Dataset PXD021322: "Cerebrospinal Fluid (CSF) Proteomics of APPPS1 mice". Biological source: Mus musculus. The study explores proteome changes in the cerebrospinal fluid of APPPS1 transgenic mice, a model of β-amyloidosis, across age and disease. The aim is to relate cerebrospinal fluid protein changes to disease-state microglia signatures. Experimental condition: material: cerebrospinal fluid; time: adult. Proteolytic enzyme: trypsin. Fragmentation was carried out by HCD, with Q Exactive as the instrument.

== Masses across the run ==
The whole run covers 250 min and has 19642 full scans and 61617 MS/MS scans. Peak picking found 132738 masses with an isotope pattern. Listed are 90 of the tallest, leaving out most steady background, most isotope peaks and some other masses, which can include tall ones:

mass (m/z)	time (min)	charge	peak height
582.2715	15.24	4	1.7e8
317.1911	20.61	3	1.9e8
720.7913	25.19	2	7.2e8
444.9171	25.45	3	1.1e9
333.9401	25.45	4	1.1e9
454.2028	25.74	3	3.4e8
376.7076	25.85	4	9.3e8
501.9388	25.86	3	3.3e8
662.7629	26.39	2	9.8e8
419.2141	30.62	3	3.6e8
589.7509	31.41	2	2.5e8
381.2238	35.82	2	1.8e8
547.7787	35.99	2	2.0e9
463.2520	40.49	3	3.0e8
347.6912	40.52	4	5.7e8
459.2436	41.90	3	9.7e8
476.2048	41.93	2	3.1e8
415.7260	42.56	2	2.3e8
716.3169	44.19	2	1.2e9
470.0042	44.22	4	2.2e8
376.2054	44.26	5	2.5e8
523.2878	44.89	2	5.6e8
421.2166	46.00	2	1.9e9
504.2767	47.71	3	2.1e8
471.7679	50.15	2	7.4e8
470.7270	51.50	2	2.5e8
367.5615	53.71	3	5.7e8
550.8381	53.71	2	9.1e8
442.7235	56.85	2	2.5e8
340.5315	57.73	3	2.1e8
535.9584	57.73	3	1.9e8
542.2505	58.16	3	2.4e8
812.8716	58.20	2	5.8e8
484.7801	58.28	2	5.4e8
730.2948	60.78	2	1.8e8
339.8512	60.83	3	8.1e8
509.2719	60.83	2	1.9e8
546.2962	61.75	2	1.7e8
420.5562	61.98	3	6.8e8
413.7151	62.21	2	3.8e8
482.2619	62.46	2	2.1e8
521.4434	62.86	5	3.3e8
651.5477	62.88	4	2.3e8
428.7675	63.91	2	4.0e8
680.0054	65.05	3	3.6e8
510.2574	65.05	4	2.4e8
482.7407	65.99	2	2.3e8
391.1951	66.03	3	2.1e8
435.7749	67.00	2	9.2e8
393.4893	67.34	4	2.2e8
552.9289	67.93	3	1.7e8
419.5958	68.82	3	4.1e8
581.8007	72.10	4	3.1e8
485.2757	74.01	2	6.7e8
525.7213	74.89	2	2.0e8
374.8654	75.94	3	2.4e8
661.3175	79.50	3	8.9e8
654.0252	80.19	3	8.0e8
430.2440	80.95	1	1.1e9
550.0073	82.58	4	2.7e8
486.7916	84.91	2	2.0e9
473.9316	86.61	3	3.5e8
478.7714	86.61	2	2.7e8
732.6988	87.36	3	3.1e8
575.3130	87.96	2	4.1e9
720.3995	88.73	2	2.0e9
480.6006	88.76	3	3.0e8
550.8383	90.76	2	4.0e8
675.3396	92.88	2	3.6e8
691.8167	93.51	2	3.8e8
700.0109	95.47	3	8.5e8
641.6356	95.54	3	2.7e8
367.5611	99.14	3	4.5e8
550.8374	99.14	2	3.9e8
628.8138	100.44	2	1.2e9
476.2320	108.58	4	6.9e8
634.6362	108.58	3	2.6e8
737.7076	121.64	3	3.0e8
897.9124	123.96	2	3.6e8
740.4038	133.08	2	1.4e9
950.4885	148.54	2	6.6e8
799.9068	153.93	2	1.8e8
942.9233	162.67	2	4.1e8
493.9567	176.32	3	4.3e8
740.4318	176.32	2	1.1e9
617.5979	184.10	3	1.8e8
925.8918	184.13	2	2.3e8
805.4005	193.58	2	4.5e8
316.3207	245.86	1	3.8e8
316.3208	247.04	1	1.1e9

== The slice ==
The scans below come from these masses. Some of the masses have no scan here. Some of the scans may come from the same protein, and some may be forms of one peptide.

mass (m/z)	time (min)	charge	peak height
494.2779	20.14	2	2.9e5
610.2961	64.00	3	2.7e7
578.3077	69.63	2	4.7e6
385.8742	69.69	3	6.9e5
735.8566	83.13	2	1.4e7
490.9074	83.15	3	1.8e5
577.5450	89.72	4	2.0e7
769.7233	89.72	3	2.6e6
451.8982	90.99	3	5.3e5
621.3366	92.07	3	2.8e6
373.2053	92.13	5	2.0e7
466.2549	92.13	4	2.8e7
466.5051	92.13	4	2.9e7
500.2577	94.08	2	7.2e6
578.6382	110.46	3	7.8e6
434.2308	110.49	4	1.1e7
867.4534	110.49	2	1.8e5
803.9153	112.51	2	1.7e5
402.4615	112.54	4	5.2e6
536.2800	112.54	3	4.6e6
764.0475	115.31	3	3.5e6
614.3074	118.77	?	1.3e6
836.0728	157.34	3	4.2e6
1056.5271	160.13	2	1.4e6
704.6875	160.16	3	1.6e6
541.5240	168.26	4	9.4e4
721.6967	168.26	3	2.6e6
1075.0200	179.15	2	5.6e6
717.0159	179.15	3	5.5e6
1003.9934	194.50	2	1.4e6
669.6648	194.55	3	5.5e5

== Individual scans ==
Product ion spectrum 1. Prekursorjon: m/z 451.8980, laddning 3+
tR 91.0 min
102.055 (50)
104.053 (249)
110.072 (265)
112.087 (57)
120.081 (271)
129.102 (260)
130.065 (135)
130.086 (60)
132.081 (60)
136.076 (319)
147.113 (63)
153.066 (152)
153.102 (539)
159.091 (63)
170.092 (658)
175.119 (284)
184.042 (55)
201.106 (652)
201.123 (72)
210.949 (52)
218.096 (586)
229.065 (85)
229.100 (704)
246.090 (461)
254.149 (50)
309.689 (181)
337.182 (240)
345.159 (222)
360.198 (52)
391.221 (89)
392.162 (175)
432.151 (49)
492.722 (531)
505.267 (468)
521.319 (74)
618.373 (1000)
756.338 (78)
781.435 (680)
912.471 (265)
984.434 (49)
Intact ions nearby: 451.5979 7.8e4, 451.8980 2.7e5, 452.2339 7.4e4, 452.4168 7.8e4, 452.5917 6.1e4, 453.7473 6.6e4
Suggested sequence: NMVPMYPAFKR (prob. 0.99)
From: Autotaxin (Enpp2, Q9R1E6)
Marked peaks: 175.119 (y1 +R), 521.319 (y4 +AFK), 618.373 (y5 +P), 309.689 (y5²⁺), 781.435 (y6 +Y), 391.221 (y6²⁺), 912.471 (y7 +M), 505.267 (y8²⁺ +P), 337.182 (y8³⁺), 246.090 (b2 +NM), 345.159 (b3 +V), 229.065 (b2-NH3), 218.096 (a2), 201.106 (int. PM-CO), 229.100 (int. PM), 392.162 (int. PMY), 104.053 (imm. M), 112.087 (imm. R-NH3), 120.081 (imm. F), 136.076 (imm. Y)

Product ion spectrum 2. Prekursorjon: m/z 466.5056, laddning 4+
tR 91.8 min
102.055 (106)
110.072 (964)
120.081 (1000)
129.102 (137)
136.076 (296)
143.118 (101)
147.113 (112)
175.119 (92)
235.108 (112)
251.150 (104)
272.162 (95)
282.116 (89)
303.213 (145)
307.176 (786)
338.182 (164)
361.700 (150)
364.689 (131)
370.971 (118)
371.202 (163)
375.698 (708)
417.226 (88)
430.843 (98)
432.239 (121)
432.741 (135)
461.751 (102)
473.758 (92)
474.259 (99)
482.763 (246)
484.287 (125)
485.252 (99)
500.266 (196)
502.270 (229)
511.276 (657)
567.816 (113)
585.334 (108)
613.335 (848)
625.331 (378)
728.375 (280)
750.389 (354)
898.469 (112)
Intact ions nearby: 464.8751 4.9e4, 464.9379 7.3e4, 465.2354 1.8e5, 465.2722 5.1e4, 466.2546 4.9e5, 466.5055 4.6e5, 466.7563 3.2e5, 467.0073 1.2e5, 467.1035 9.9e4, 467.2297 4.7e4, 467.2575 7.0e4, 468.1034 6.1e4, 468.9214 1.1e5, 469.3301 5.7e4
Suggested sequence: VRDIEHLTGLDFYRK selected as M+1 (prob. 0.99)
From: Autotaxin (Enpp2, Q9R1E6)
Marked peaks: 147.113 (y1 +K), 303.213 (y2 +R), 307.176 (y4²⁺ +FY), 728.375 (y5 +D), 364.689 (y5²⁺), 898.469 (y7 +GL), 500.266 (y8²⁺ +T), 371.202 (b3 +VRD), 484.287 (b4 +I), 613.335 (b5 +E), 750.389 (b6 +H), 375.698 (b6²⁺), 432.239 (b7²⁺ +L), 482.763 (b8²⁺ +T), 511.276 (b9²⁺ +G), 567.816 (b10²⁺ +L), 625.331 (b11²⁺ +D), 417.226 (b11³⁺), 129.102 (y1-H2O), 120.081 (b2-NH3²⁺), 473.758 (b8-H2O²⁺), 502.270 (b9-H2O²⁺), 585.334 (a5), 461.751 (prec-H2O⁴⁺), 251.150 (int. HL), 272.162 (int. LTG), 102.055 (imm. E), 110.072 (imm. H), 136.076 (imm. Y), 432.741 (b7²⁺ iso1), 474.259 (b8-H2O²⁺ iso1)

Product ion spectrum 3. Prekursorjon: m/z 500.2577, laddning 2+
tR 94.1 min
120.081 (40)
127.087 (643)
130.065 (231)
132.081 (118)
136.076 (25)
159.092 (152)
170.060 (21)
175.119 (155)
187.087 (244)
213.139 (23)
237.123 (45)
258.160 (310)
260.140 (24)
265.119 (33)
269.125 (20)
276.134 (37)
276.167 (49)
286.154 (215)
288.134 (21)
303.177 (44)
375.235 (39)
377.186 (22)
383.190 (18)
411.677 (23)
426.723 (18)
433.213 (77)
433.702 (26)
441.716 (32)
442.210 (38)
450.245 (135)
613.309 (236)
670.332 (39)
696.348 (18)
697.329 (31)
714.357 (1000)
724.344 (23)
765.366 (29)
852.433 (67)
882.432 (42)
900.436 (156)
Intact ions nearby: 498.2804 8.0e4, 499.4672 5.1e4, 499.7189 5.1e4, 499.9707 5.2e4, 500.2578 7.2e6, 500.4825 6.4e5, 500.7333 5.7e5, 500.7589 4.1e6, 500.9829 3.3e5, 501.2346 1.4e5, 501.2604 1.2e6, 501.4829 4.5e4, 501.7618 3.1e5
Suggested sequence: VWTYFQR (prob. 0.99)
From: Autotaxin (Enpp2, Q9R1E6)
Marked peaks: 175.119 (y1 +R), 303.177 (y2 +Q), 450.245 (y3 +F), 613.309 (y4 +Y), 714.357 (y5 +T), 900.436 (y6 +W), 286.154 (b2 +VW), 697.329 (b5 +TYF), 696.348 (y5-H2O), 882.432 (y6-H2O), 441.716 (y6-H2O²⁺), 442.210 (y6-NH3²⁺), 258.160 (a2), 237.123 (int. TY-CO), 260.140 (int. WT-CO), 265.119 (int. TY), 276.134 (int. FQ), 288.134 (int. WT), 120.081 (imm. F), 136.076 (imm. Y), 159.092 (imm. W)

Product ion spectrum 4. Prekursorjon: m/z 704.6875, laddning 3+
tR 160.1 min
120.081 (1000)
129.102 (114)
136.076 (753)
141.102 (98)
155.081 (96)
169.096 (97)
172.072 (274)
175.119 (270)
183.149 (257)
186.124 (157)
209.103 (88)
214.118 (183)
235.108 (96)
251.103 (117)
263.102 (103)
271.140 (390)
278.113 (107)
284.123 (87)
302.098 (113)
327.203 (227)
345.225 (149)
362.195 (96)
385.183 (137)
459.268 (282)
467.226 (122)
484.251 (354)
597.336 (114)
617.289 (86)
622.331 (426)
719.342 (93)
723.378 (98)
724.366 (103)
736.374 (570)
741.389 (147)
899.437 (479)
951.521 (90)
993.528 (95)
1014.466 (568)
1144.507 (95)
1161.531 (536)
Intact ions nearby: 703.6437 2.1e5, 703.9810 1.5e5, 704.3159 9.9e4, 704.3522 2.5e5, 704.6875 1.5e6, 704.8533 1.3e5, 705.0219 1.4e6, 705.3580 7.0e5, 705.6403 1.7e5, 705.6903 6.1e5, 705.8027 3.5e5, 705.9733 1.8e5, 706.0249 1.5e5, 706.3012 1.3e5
Suggested sequence: NGVNVISGPIFDYNYNGLR (prob. 0.99)
From: Autotaxin (Enpp2, Q9R1E6)
Marked peaks: 175.119 (y1 +R), 345.225 (y3 +GL), 459.268 (y4 +N), 622.331 (y5 +Y), 736.374 (y6 +N), 899.437 (y7 +Y), 1014.466 (y8 +D), 1161.531 (y9 +F), 172.072 (b2 +NG), 271.140 (b3 +V), 385.183 (b4 +N), 484.251 (b5 +V), 597.336 (b6 +I), 741.389 (b8 +SG), 951.521 (b10 +PI), 719.342 (y6-NH3), 1144.507 (y9-NH3), 467.226 (b5-NH3), 723.378 (b8-H2O), 724.366 (b8-NH3), 155.081 (int. GP), 186.124 (int. VN-CO), 214.118 (int. VN), 235.108 (int. FD-CO), 263.102 (int. FD), 278.113 (int. YN), 327.203 (int. NVI), 120.081 (imm. F), 136.076 (imm. Y)

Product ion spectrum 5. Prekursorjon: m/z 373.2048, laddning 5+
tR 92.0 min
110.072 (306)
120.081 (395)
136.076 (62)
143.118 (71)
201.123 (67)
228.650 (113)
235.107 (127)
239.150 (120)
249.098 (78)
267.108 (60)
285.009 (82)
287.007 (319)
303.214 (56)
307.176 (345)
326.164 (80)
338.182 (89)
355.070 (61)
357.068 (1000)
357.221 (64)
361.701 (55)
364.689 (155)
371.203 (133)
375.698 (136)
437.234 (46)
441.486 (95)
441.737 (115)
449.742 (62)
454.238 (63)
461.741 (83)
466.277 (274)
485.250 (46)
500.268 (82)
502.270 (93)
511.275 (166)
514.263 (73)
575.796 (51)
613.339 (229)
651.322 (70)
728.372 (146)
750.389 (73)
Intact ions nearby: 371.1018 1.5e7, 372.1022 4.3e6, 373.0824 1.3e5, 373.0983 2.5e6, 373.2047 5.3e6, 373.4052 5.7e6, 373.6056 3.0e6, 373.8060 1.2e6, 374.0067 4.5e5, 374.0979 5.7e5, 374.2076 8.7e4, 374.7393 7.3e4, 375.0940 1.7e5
Suggested sequence: VRDIEHLTGLDFYRK (prob. 0.99)
From: Autotaxin (Enpp2, Q9R1E6)
Marked peaks: 303.214 (y2 +RK), 466.277 (y3 +Y), 307.176 (y4²⁺ +F), 728.372 (y5 +D), 364.689 (y5²⁺), 449.742 (y7²⁺ +GL), 500.268 (y8²⁺ +T), 371.203 (b3 +VRD), 750.389 (b6 +IEH), 375.698 (b6²⁺), 511.275 (b9²⁺ +LTG), 239.150 (b2-NH3), 120.081 (b2-NH3²⁺), 502.270 (b9-H2O²⁺), 249.098 (int. EH-H2O), 267.108 (int. EH), 514.263 (int. RDIE), 110.072 (imm. H), 136.076 (imm. Y)

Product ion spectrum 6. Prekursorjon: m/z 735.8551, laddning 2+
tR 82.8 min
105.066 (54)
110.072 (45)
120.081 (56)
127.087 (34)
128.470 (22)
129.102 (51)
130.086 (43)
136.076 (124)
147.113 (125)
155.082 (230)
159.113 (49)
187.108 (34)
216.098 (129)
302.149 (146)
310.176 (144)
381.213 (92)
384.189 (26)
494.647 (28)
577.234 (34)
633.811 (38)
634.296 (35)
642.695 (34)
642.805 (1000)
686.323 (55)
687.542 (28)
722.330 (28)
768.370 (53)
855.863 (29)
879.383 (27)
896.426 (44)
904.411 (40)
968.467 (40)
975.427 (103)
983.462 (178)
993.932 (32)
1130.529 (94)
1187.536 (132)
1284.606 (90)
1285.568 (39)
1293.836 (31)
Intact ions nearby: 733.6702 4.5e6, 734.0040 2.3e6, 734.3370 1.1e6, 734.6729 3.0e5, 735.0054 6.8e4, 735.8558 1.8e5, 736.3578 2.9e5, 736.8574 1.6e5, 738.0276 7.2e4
Suggested sequence: VSPGFSQNC[Carbamidomethyl]LAYK (prob. 0.99)
From: Autotaxin (Enpp2, Q9R1E6)
Marked peaks: 147.113 (y1 +K), 310.176 (y2 +Y), 381.213 (y3 +A), 768.370 (y6 +NC[Carbamidomethyl]L), 896.426 (y7 +Q), 983.462 (y8 +S), 1130.529 (y9 +F), 1284.606 (y11 +PG), 642.805 (y11²⁺), 686.323 (y12²⁺ +S), 187.108 (b2 +VS), 129.102 (y1-H2O), 130.086 (y1-NH3), 634.296 (y11-NH3²⁺), 159.113 (a2), 127.087 (int. PG-CO), 155.082 (int. PG), 216.098 (int. SQ), 302.149 (int. PGF), 120.081 (imm. F), 136.076 (imm. Y)

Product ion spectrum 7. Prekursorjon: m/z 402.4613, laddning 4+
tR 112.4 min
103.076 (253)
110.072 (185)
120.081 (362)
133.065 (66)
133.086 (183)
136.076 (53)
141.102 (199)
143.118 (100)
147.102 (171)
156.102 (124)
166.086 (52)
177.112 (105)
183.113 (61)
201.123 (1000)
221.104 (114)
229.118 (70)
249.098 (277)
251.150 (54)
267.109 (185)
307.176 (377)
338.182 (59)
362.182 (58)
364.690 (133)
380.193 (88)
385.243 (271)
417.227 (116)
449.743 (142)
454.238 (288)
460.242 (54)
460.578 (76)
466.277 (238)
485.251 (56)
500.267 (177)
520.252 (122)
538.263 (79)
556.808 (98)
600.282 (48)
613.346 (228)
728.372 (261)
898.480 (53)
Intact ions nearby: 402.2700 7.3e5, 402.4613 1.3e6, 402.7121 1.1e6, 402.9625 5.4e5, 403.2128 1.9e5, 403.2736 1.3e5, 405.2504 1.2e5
Relative to scan 5, the neutral mass is about 255.17 Da lighter. Shared peaks include scan 5's y3, y4²⁺, y5, y5²⁺, y7²⁺ and y8²⁺.
Suggested sequence: DIEHLTGLDFYRK (prob. 0.99)
From: Autotaxin (Enpp2, Q9R1E6)
Marked peaks: 466.277 (y3 +YRK), 613.346 (y4 +F), 307.176 (y4²⁺), 728.372 (y5 +D), 364.690 (y5²⁺), 898.480 (y7 +GL), 449.743 (y7²⁺), 500.267 (y8²⁺ +T), 556.808 (y9²⁺ +L), 417.227 (y10³⁺ +H), 460.242 (y11³⁺ +E), 229.118 (b2 +DI), 201.123 (a2), 249.098 (int. EH-H2O), 251.150 (int. HL), 267.109 (int. EH), 362.182 (int. IEH-H2O), 380.193 (int. IEH), 385.243 (int. LTGL), 110.072 (imm. H), 120.081 (imm. F), 136.076 (imm. Y), 460.578 (y11³⁺ iso1)

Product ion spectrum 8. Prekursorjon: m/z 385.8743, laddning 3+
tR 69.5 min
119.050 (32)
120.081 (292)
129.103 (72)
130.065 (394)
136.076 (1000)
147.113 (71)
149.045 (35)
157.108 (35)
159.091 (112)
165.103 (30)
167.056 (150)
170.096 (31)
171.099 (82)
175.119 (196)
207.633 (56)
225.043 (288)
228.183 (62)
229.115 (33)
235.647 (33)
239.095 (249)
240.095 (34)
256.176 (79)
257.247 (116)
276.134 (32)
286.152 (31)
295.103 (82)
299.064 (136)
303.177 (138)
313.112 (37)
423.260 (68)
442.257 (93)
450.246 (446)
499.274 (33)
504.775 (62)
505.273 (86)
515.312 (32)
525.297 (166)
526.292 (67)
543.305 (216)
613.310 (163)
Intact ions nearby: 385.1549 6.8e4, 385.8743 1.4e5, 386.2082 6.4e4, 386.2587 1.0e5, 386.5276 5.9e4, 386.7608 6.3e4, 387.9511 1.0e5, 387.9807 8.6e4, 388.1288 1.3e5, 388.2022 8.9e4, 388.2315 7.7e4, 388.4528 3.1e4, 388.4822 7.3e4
Compared with scan 3, this peptide measures about 156.10 Da heavier. Recurring here: scan 3's y1, y2, y3 and y4. Moved by the same mass: that scan's b2 to 442.257 (b3 here).
Suggested sequence: RVWTYFQR (prob. 0.99)
From: Autotaxin (Enpp2, Q9R1E6)
Marked peaks: 175.119 (y1 +R), 303.177 (y2 +Q), 450.246 (y3 +F), 613.310 (y4 +Y), 256.176 (b2 +RV), 442.257 (b3 +W), 543.305 (b4 +T), 157.108 (y1-H2O), 286.152 (y2-NH3), 120.081 (b2-NH3²⁺), 525.297 (b4-H2O), 228.183 (a2), 515.312 (a4), 276.134 (int. FQ), 136.076 (imm. Y), 159.091 (imm. W)

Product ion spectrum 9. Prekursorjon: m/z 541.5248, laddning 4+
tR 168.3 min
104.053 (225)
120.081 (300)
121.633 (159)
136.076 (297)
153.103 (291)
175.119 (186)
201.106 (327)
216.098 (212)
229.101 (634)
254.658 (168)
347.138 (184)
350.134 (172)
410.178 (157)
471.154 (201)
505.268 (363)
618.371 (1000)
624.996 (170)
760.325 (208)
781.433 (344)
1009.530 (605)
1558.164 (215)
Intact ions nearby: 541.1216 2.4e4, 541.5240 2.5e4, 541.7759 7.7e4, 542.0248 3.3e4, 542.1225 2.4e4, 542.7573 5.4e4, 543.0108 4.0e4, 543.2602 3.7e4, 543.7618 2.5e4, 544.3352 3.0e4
Relative to scan 1, the neutral mass is about 809.40 Da heavier. Recurring here: that scan's y1, y5, y6 and y8²⁺.
Suggested sequence: YDAFLVTNMVPMYPAFKR (prob. 0.90)
From: Autotaxin (Enpp2, Q9R1E6)
Marked peaks: 175.119 (y1 +R), 618.371 (y5), 781.433 (y6 +Y), 1009.530 (y8 +PM), 505.268 (y8²⁺), 350.134 (b3 +YDA), 201.106 (int. PM-CO), 216.098 (int. TN), 229.101 (int. PM), 347.138 (int. TNM), 104.053 (imm. M), 120.081 (imm. F), 136.076 (imm. Y)

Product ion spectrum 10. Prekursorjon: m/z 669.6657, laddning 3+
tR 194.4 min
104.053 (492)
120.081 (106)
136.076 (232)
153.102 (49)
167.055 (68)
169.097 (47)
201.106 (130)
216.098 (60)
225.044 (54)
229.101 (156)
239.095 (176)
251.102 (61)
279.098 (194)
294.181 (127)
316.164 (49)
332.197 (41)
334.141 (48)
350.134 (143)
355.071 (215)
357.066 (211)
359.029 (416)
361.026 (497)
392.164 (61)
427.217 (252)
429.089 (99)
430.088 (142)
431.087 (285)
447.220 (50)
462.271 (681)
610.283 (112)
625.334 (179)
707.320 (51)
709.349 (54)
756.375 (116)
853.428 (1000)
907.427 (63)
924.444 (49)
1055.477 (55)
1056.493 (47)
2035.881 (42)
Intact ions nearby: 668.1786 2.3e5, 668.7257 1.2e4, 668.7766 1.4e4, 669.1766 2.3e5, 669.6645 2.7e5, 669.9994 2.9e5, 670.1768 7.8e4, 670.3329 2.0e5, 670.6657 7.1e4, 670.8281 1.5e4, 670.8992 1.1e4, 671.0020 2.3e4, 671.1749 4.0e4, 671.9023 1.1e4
Compared with scan 9, this peptide measures about 156.09 Da lighter. The peaks in common include that scan's b3. Shifted by that mass, divided by the ion's charge: scan 9's y5 to 462.271 (y4 here), y6 to 625.334 (y5 here), y8 to 853.428 (y7 here), y8²⁺ to 427.217 (y7²⁺ here).
Suggested sequence: YDAFLVTNMVPMYPAFK (prob. 0.99)
From: Autotaxin (Enpp2, Q9R1E6)
Marked peaks: 294.181 (y2 +FK), 462.271 (y4 +PA), 625.334 (y5 +Y), 756.375 (y6 +M), 853.428 (y7 +P), 427.217 (y7²⁺), 279.098 (b2 +YD), 350.134 (b3 +A), 610.283 (b5 +FL), 709.349 (b6 +V), 924.444 (b8 +TN), 1055.477 (b9 +M), 907.427 (b8-NH3), 251.102 (a2), 169.097 (int. PA), 201.106 (int. PM-CO), 216.098 (int. TN), 229.101 (int. PM), 316.164 (int. PAF), 332.197 (int. AFL), 334.141 (int. DAF), 392.164 (int. PMY), 447.220 (int. DAFL), 707.320 (int. PMYPAF), 104.053 (imm. M), 120.081 (imm. F), 136.076 (imm. Y)

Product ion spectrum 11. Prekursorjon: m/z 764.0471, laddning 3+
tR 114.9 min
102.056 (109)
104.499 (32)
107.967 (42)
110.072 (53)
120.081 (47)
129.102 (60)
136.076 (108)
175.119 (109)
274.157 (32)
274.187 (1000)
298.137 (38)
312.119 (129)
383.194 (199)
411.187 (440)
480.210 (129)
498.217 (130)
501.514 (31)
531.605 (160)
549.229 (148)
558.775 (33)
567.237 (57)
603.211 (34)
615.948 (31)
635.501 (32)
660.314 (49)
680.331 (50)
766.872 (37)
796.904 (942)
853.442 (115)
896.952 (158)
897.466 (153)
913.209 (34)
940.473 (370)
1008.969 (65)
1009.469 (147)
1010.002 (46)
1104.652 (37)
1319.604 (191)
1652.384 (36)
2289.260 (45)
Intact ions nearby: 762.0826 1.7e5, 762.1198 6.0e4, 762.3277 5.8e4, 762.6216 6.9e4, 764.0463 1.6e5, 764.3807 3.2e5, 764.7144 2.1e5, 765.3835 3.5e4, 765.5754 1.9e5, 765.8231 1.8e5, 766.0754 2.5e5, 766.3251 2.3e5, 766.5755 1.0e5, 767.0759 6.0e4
Suggested sequence: [Gln->pyro-Glu]-QAEVSSIPEHLTNC[Carbamidomethyl]VRPDVR (prob. 0.90)
From: Autotaxin (Enpp2, Q9R1E6)
Marked peaks: 175.119 (y1 +R), 274.187 (y2 +V), 558.775 (y9²⁺), 796.904 (y13²⁺), 853.442 (y14²⁺ +I), 896.952 (y15²⁺ +S), 940.473 (y16²⁺ +S), 312.119 (b3 +[Gln->pyro-Glu]-QAE), 411.187 (b4 +V), 498.217 (b5 +S), 1008.969 (b18²⁺), 480.210 (b5-H2O), 567.237 (b6-H2O), 680.331 (b7-H2O), 383.194 (a4), 102.056 (imm. E), 110.072 (imm. H), 1009.469 (b18²⁺ iso1)

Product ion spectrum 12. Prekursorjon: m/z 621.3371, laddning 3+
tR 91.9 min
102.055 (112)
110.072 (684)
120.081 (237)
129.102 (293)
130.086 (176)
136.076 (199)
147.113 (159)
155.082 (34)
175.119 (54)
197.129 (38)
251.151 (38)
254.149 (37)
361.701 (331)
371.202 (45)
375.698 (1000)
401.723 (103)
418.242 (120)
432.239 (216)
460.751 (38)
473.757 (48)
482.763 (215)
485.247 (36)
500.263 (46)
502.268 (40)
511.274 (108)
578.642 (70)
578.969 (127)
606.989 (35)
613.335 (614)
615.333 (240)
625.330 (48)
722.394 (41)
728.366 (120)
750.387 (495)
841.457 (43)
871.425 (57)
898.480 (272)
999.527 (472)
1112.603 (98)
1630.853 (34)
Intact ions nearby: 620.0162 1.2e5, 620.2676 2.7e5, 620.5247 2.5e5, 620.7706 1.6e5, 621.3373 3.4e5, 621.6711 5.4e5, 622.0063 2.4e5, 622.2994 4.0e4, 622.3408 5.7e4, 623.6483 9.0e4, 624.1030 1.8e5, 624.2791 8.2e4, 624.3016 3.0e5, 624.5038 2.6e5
The same neutral mass as scan 5, in a different charge state and at about the same time. The peaks in common include that scan's b3, b6, b6²⁺, b9²⁺, y5 and y8²⁺.
Suggested sequence: VRDIEHLTGLDFYRK (prob. 0.99)
From: Autotaxin (Enpp2, Q9R1E6)
Marked peaks: 147.113 (y1 +K), 728.366 (y5), 841.457 (y6 +L), 898.480 (y7 +G), 999.527 (y8 +T), 500.263 (y8²⁺), 1112.603 (y9 +L), 371.202 (b3 +VRD), 613.335 (b5 +IE), 750.387 (b6 +H), 375.698 (b6²⁺), 432.239 (b7²⁺ +L), 482.763 (b8²⁺ +T), 511.274 (b9²⁺ +G), 625.330 (b11²⁺ +LD), 129.102 (y1-H2O), 130.086 (y1-NH3), 120.081 (b2-NH3²⁺), 473.757 (b8-H2O²⁺), 502.268 (b9-H2O²⁺), 722.394 (a6), 615.333 (prec-H2O³⁺), 251.151 (int. HL), 102.055 (imm. E), 110.072 (imm. H), 136.076 (imm. Y)

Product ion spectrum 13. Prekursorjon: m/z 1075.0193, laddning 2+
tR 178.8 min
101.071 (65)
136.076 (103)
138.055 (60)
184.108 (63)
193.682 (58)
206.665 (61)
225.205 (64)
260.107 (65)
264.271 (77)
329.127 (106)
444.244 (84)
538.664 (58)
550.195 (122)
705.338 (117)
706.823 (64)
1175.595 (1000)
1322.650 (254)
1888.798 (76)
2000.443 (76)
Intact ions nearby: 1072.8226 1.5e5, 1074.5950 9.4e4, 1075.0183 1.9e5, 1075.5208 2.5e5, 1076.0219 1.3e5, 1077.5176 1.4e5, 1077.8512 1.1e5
Suggested sequence: QMSYGFLFPPYLSSSPEAK (prob. 0.90)
From: Autotaxin (Enpp2, Q9R1E6)
Marked peaks: 444.244 (y4), 705.338 (y7 +SSS), 1175.595 (y11), 1322.650 (y12 +F), 260.107 (b2 +QM), 329.127 (b3-H2O), 550.195 (b5-NH3), 101.071 (a1), 136.076 (imm. Y)

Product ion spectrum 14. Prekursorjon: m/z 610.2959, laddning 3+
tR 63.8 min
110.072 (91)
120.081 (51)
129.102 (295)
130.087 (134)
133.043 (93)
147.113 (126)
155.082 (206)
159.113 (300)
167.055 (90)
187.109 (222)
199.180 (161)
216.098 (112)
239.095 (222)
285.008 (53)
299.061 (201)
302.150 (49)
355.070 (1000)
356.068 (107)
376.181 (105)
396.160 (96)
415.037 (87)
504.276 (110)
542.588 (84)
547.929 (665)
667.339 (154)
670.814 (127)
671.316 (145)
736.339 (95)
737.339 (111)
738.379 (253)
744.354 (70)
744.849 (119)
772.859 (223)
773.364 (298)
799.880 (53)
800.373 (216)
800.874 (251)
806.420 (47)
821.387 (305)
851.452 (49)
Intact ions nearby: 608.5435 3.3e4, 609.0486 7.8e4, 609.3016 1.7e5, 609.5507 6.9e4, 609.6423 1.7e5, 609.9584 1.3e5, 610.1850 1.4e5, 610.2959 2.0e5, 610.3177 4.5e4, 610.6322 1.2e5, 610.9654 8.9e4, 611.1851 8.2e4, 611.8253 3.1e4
Suggested sequence: VSPGFSQNC[Carbamidomethyl]LAYKNDK selected as M+1 (prob. 0.99)
From: Autotaxin (Enpp2, Q9R1E6)
Marked peaks: 147.113 (y1 +K), 376.181 (y3 +ND), 504.276 (y4 +K), 667.339 (y5 +Y), 738.379 (y6 +A), 851.452 (y7 +L), 670.814 (y11²⁺), 744.354 (y12²⁺ +F), 772.859 (y13²⁺ +G), 821.387 (y14²⁺ +P), 547.929 (y14³⁺), 187.109 (b2 +VS), 129.102 (y1-H2O), 130.087 (y1-NH3), 159.113 (a2), 302.150 (int. PGF), 120.081 (imm. F), 133.043 (imm. C(cam)), 671.316 (y11²⁺ iso1), 744.849 (y12²⁺ iso1), 773.364 (y13²⁺ iso1)

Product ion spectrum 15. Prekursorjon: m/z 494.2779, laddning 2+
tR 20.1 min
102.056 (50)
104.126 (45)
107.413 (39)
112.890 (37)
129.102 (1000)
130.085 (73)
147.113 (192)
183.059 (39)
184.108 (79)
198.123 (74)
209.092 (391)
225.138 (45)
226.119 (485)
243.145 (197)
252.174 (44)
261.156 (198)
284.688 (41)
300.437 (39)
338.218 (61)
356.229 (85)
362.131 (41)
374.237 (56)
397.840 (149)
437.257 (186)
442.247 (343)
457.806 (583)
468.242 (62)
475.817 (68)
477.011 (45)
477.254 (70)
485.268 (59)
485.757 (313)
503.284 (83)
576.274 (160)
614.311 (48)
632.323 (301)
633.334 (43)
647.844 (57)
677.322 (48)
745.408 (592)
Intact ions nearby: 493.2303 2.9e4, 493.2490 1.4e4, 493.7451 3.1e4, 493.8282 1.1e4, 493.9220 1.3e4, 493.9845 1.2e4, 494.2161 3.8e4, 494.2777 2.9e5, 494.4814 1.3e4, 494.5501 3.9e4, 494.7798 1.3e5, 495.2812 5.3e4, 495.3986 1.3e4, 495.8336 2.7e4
Suggested sequence: NKLEELNK (prob. 0.99)
From: Autotaxin (Enpp2, Q9R1E6)
Marked peaks: 147.113 (y1 +K), 261.156 (y2 +N), 374.237 (y3 +L), 503.284 (y4 +E), 632.323 (y5 +E), 745.408 (y6 +L), 437.257 (y7²⁺ +K), 243.145 (b2 +NK), 356.229 (b3 +L), 485.268 (b4 +E), 614.311 (b5 +E), 129.102 (y1-H2O), 130.085 (y1-NH3), 225.138 (b2-H2O), 226.119 (b2-NH3), 338.218 (b3-H2O), 468.242 (b4-NH3), 485.757 (prec-NH3²⁺), 102.056 (imm. E)

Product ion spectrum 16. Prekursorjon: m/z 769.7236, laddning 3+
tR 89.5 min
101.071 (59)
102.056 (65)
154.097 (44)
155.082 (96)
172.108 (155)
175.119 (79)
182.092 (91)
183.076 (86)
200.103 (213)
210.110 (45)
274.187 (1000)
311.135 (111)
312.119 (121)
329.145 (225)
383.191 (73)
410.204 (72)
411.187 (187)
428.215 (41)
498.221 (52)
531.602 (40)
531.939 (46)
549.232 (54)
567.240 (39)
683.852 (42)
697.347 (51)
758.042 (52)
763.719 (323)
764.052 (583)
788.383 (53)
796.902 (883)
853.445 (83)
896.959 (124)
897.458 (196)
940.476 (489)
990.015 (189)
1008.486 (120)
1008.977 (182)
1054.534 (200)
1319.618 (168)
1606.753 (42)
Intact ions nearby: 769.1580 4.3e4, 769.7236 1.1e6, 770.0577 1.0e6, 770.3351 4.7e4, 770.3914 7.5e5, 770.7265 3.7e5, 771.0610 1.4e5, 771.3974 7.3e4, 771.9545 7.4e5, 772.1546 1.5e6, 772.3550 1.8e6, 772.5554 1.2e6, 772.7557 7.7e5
Relative to scan 11, the neutral mass is about 17.03 Da heavier. Recurring here: that scan's y1, y2, y13²⁺, y14²⁺, y15²⁺ and y16²⁺. Shifted by that mass: scan 11's b3 to 329.145, b4 to 428.215.
Suggested sequence: QAEVSSIPEHLTNC[Carbamidomethyl]VRPDVR (prob. 0.90)
From: Autotaxin (Enpp2, Q9R1E6)
Marked peaks: 175.119 (y1 +R), 274.187 (y2 +V), 683.852 (y11²⁺), 796.902 (y13²⁺ +PE), 853.445 (y14²⁺ +I), 896.959 (y15²⁺ +S), 940.476 (y16²⁺ +S), 990.015 (y17²⁺ +V), 1054.534 (y18²⁺ +E), 200.103 (b2 +QA), 329.145 (b3 +E), 428.215 (b4 +V), 788.383 (y13-NH3²⁺), 182.092 (b2-H2O), 183.076 (b2-NH3), 311.135 (b3-H2O), 312.119 (b3-NH3), 410.204 (b4-H2O), 411.187 (b4-NH3), 498.221 (b5-NH3), 697.347 (b7-H2O), 1008.486 (b18-H2O²⁺), 1008.977 (b18-NH3²⁺), 101.071 (a1), 172.108 (a2), 763.719 (prec-H2O³⁺), 764.052 (prec-NH3³⁺), 102.056 (imm. E), 897.458 (y15²⁺ iso1)

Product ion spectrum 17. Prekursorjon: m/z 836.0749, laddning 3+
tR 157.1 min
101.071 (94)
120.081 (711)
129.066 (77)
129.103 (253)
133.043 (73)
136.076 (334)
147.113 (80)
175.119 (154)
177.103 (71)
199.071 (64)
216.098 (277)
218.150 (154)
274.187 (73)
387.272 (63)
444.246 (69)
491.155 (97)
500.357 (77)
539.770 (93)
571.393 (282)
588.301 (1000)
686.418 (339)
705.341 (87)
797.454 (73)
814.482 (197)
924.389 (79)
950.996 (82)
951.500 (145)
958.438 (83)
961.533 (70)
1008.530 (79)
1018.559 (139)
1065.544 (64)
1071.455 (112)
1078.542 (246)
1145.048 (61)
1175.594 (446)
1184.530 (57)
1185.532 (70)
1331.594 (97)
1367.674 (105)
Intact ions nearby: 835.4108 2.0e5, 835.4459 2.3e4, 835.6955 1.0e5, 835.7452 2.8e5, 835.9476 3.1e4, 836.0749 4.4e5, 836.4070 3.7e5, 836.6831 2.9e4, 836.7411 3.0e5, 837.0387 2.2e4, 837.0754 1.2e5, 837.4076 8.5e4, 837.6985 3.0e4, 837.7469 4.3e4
Compared with scan 13, the neutral mass is about 357.18 Da heavier. The peaks in common include that scan's y4, y7 and y11.
Suggested sequence: NDKQMSYGFLFPPYLSSSPEAK (prob. 0.90)
From: Autotaxin (Enpp2, Q9R1E6)
Marked peaks: 147.113 (y1 +K), 218.150 (y2 +A), 444.246 (y4 +PE), 705.341 (y7 +SSS), 1078.542 (y10 +PYL), 539.770 (y10²⁺), 1175.594 (y11 +P), 588.301 (y11²⁺), 924.389 (b8), 1071.455 (b9 +F), 1184.530 (b10 +L), 129.103 (y1-H2O), 101.071 (imm. Q), 120.081 (imm. F), 136.076 (imm. Y), 1185.532 (b10 iso1)

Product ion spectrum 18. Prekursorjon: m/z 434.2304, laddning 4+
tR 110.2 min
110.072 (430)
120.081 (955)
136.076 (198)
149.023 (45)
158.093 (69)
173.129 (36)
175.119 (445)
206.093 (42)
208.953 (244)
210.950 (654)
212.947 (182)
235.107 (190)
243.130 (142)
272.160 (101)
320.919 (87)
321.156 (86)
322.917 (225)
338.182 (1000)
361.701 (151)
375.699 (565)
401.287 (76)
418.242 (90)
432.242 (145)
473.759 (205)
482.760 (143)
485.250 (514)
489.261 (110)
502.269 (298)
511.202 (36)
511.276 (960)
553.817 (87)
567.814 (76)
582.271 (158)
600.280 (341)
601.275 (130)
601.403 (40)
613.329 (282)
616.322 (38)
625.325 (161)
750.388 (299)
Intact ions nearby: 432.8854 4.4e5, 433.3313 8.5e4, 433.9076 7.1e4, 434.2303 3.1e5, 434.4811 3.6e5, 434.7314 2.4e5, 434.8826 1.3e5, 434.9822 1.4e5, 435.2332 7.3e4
Relative to scan 5, the neutral mass is about 128.10 Da lighter. Recurring here: scan 5's b6, b6²⁺ and b9²⁺. Shifted by that mass, divided by the ion's charge: scan 5's y2 to 175.119 (y1 here), y3 to 338.182 (y2 here), y4²⁺ to 243.130 (y3²⁺ here), y5 to 600.280 (y4 here).
Suggested sequence: VRDIEHLTGLDFYR (prob. 0.99)
From: Autotaxin (Enpp2, Q9R1E6)
Marked peaks: 175.119 (y1 +R), 338.182 (y2 +Y), 485.250 (y3 +F), 243.130 (y3²⁺), 600.280 (y4 +D), 613.329 (b5), 750.388 (b6 +H), 375.699 (b6²⁺), 432.242 (b7²⁺ +L), 482.760 (b8²⁺ +T), 511.276 (b9²⁺ +G), 567.814 (b10²⁺ +L), 625.325 (b11²⁺ +D), 158.093 (y1-NH3), 321.156 (y2-NH3), 582.271 (y4-H2O), 120.081 (b2-NH3²⁺), 473.759 (b8-H2O²⁺), 502.269 (b9-H2O²⁺), 616.322 (b11-H2O²⁺), 272.160 (int. LTG), 110.072 (imm. H), 136.076 (imm. Y)

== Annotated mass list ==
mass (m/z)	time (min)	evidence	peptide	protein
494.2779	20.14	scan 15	NKLEELNK	Enpp2
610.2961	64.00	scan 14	VSPGFSQNC[Carbamidomethyl]LAYKNDK selected as M+1	Enpp2
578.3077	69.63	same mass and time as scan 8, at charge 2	RVWTYFQR	Enpp2
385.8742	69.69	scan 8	RVWTYFQR	Enpp2
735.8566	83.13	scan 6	VSPGFSQNC[Carbamidomethyl]LAYK	Enpp2
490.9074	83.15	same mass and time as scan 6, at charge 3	VSPGFSQNC[Carbamidomethyl]LAYK	Enpp2
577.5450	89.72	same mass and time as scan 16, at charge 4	QAEVSSIPEHLTNC[Carbamidomethyl]VRPDVR	Enpp2
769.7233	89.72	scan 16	QAEVSSIPEHLTNC[Carbamidomethyl]VRPDVR	Enpp2
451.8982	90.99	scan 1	NMVPMYPAFKR	Enpp2
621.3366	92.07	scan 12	VRDIEHLTGLDFYRK	Enpp2
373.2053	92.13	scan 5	VRDIEHLTGLDFYRK	Enpp2
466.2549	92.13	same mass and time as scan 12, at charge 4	VRDIEHLTGLDFYRK	Enpp2
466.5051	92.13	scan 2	VRDIEHLTGLDFYRK selected as M+1	Enpp2
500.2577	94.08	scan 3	VWTYFQR	Enpp2
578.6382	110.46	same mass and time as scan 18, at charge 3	VRDIEHLTGLDFYR	Enpp2
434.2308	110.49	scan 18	VRDIEHLTGLDFYR	Enpp2
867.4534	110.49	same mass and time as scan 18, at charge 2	VRDIEHLTGLDFYR	Enpp2
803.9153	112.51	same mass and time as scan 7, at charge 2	DIEHLTGLDFYRK	Enpp2
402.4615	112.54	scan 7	DIEHLTGLDFYRK	Enpp2
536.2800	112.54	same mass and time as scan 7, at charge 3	DIEHLTGLDFYRK	Enpp2
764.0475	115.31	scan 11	[Gln->pyro-Glu]-QAEVSSIPEHLTNC[Carbamidomethyl]VRPDVR	Enpp2
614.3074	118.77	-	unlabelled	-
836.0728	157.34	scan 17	NDKQMSYGFLFPPYLSSSPEAK	Enpp2
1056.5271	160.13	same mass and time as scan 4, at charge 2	NGVNVISGPIFDYNYNGLR	Enpp2
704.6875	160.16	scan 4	NGVNVISGPIFDYNYNGLR	Enpp2
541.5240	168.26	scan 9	YDAFLVTNMVPMYPAFKR	Enpp2
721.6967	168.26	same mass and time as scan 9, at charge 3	YDAFLVTNMVPMYPAFKR	Enpp2
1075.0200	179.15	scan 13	QMSYGFLFPPYLSSSPEAK	Enpp2
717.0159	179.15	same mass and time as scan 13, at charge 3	QMSYGFLFPPYLSSSPEAK	Enpp2
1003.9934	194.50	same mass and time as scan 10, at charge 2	YDAFLVTNMVPMYPAFK	Enpp2
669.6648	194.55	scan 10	YDAFLVTNMVPMYPAFK	Enpp2

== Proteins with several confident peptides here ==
- Scans 1, 2, 3, 4, 5, 6, 7, 8, 9, 10, 11, 12, 13, 14, 15, 16, 17 and 18: 15 peptides of Autotaxin (Enpp2, Q9R1E6). These scans cover residues 576-583, 638-717, 728-746 and 826-840 of its 862 residues.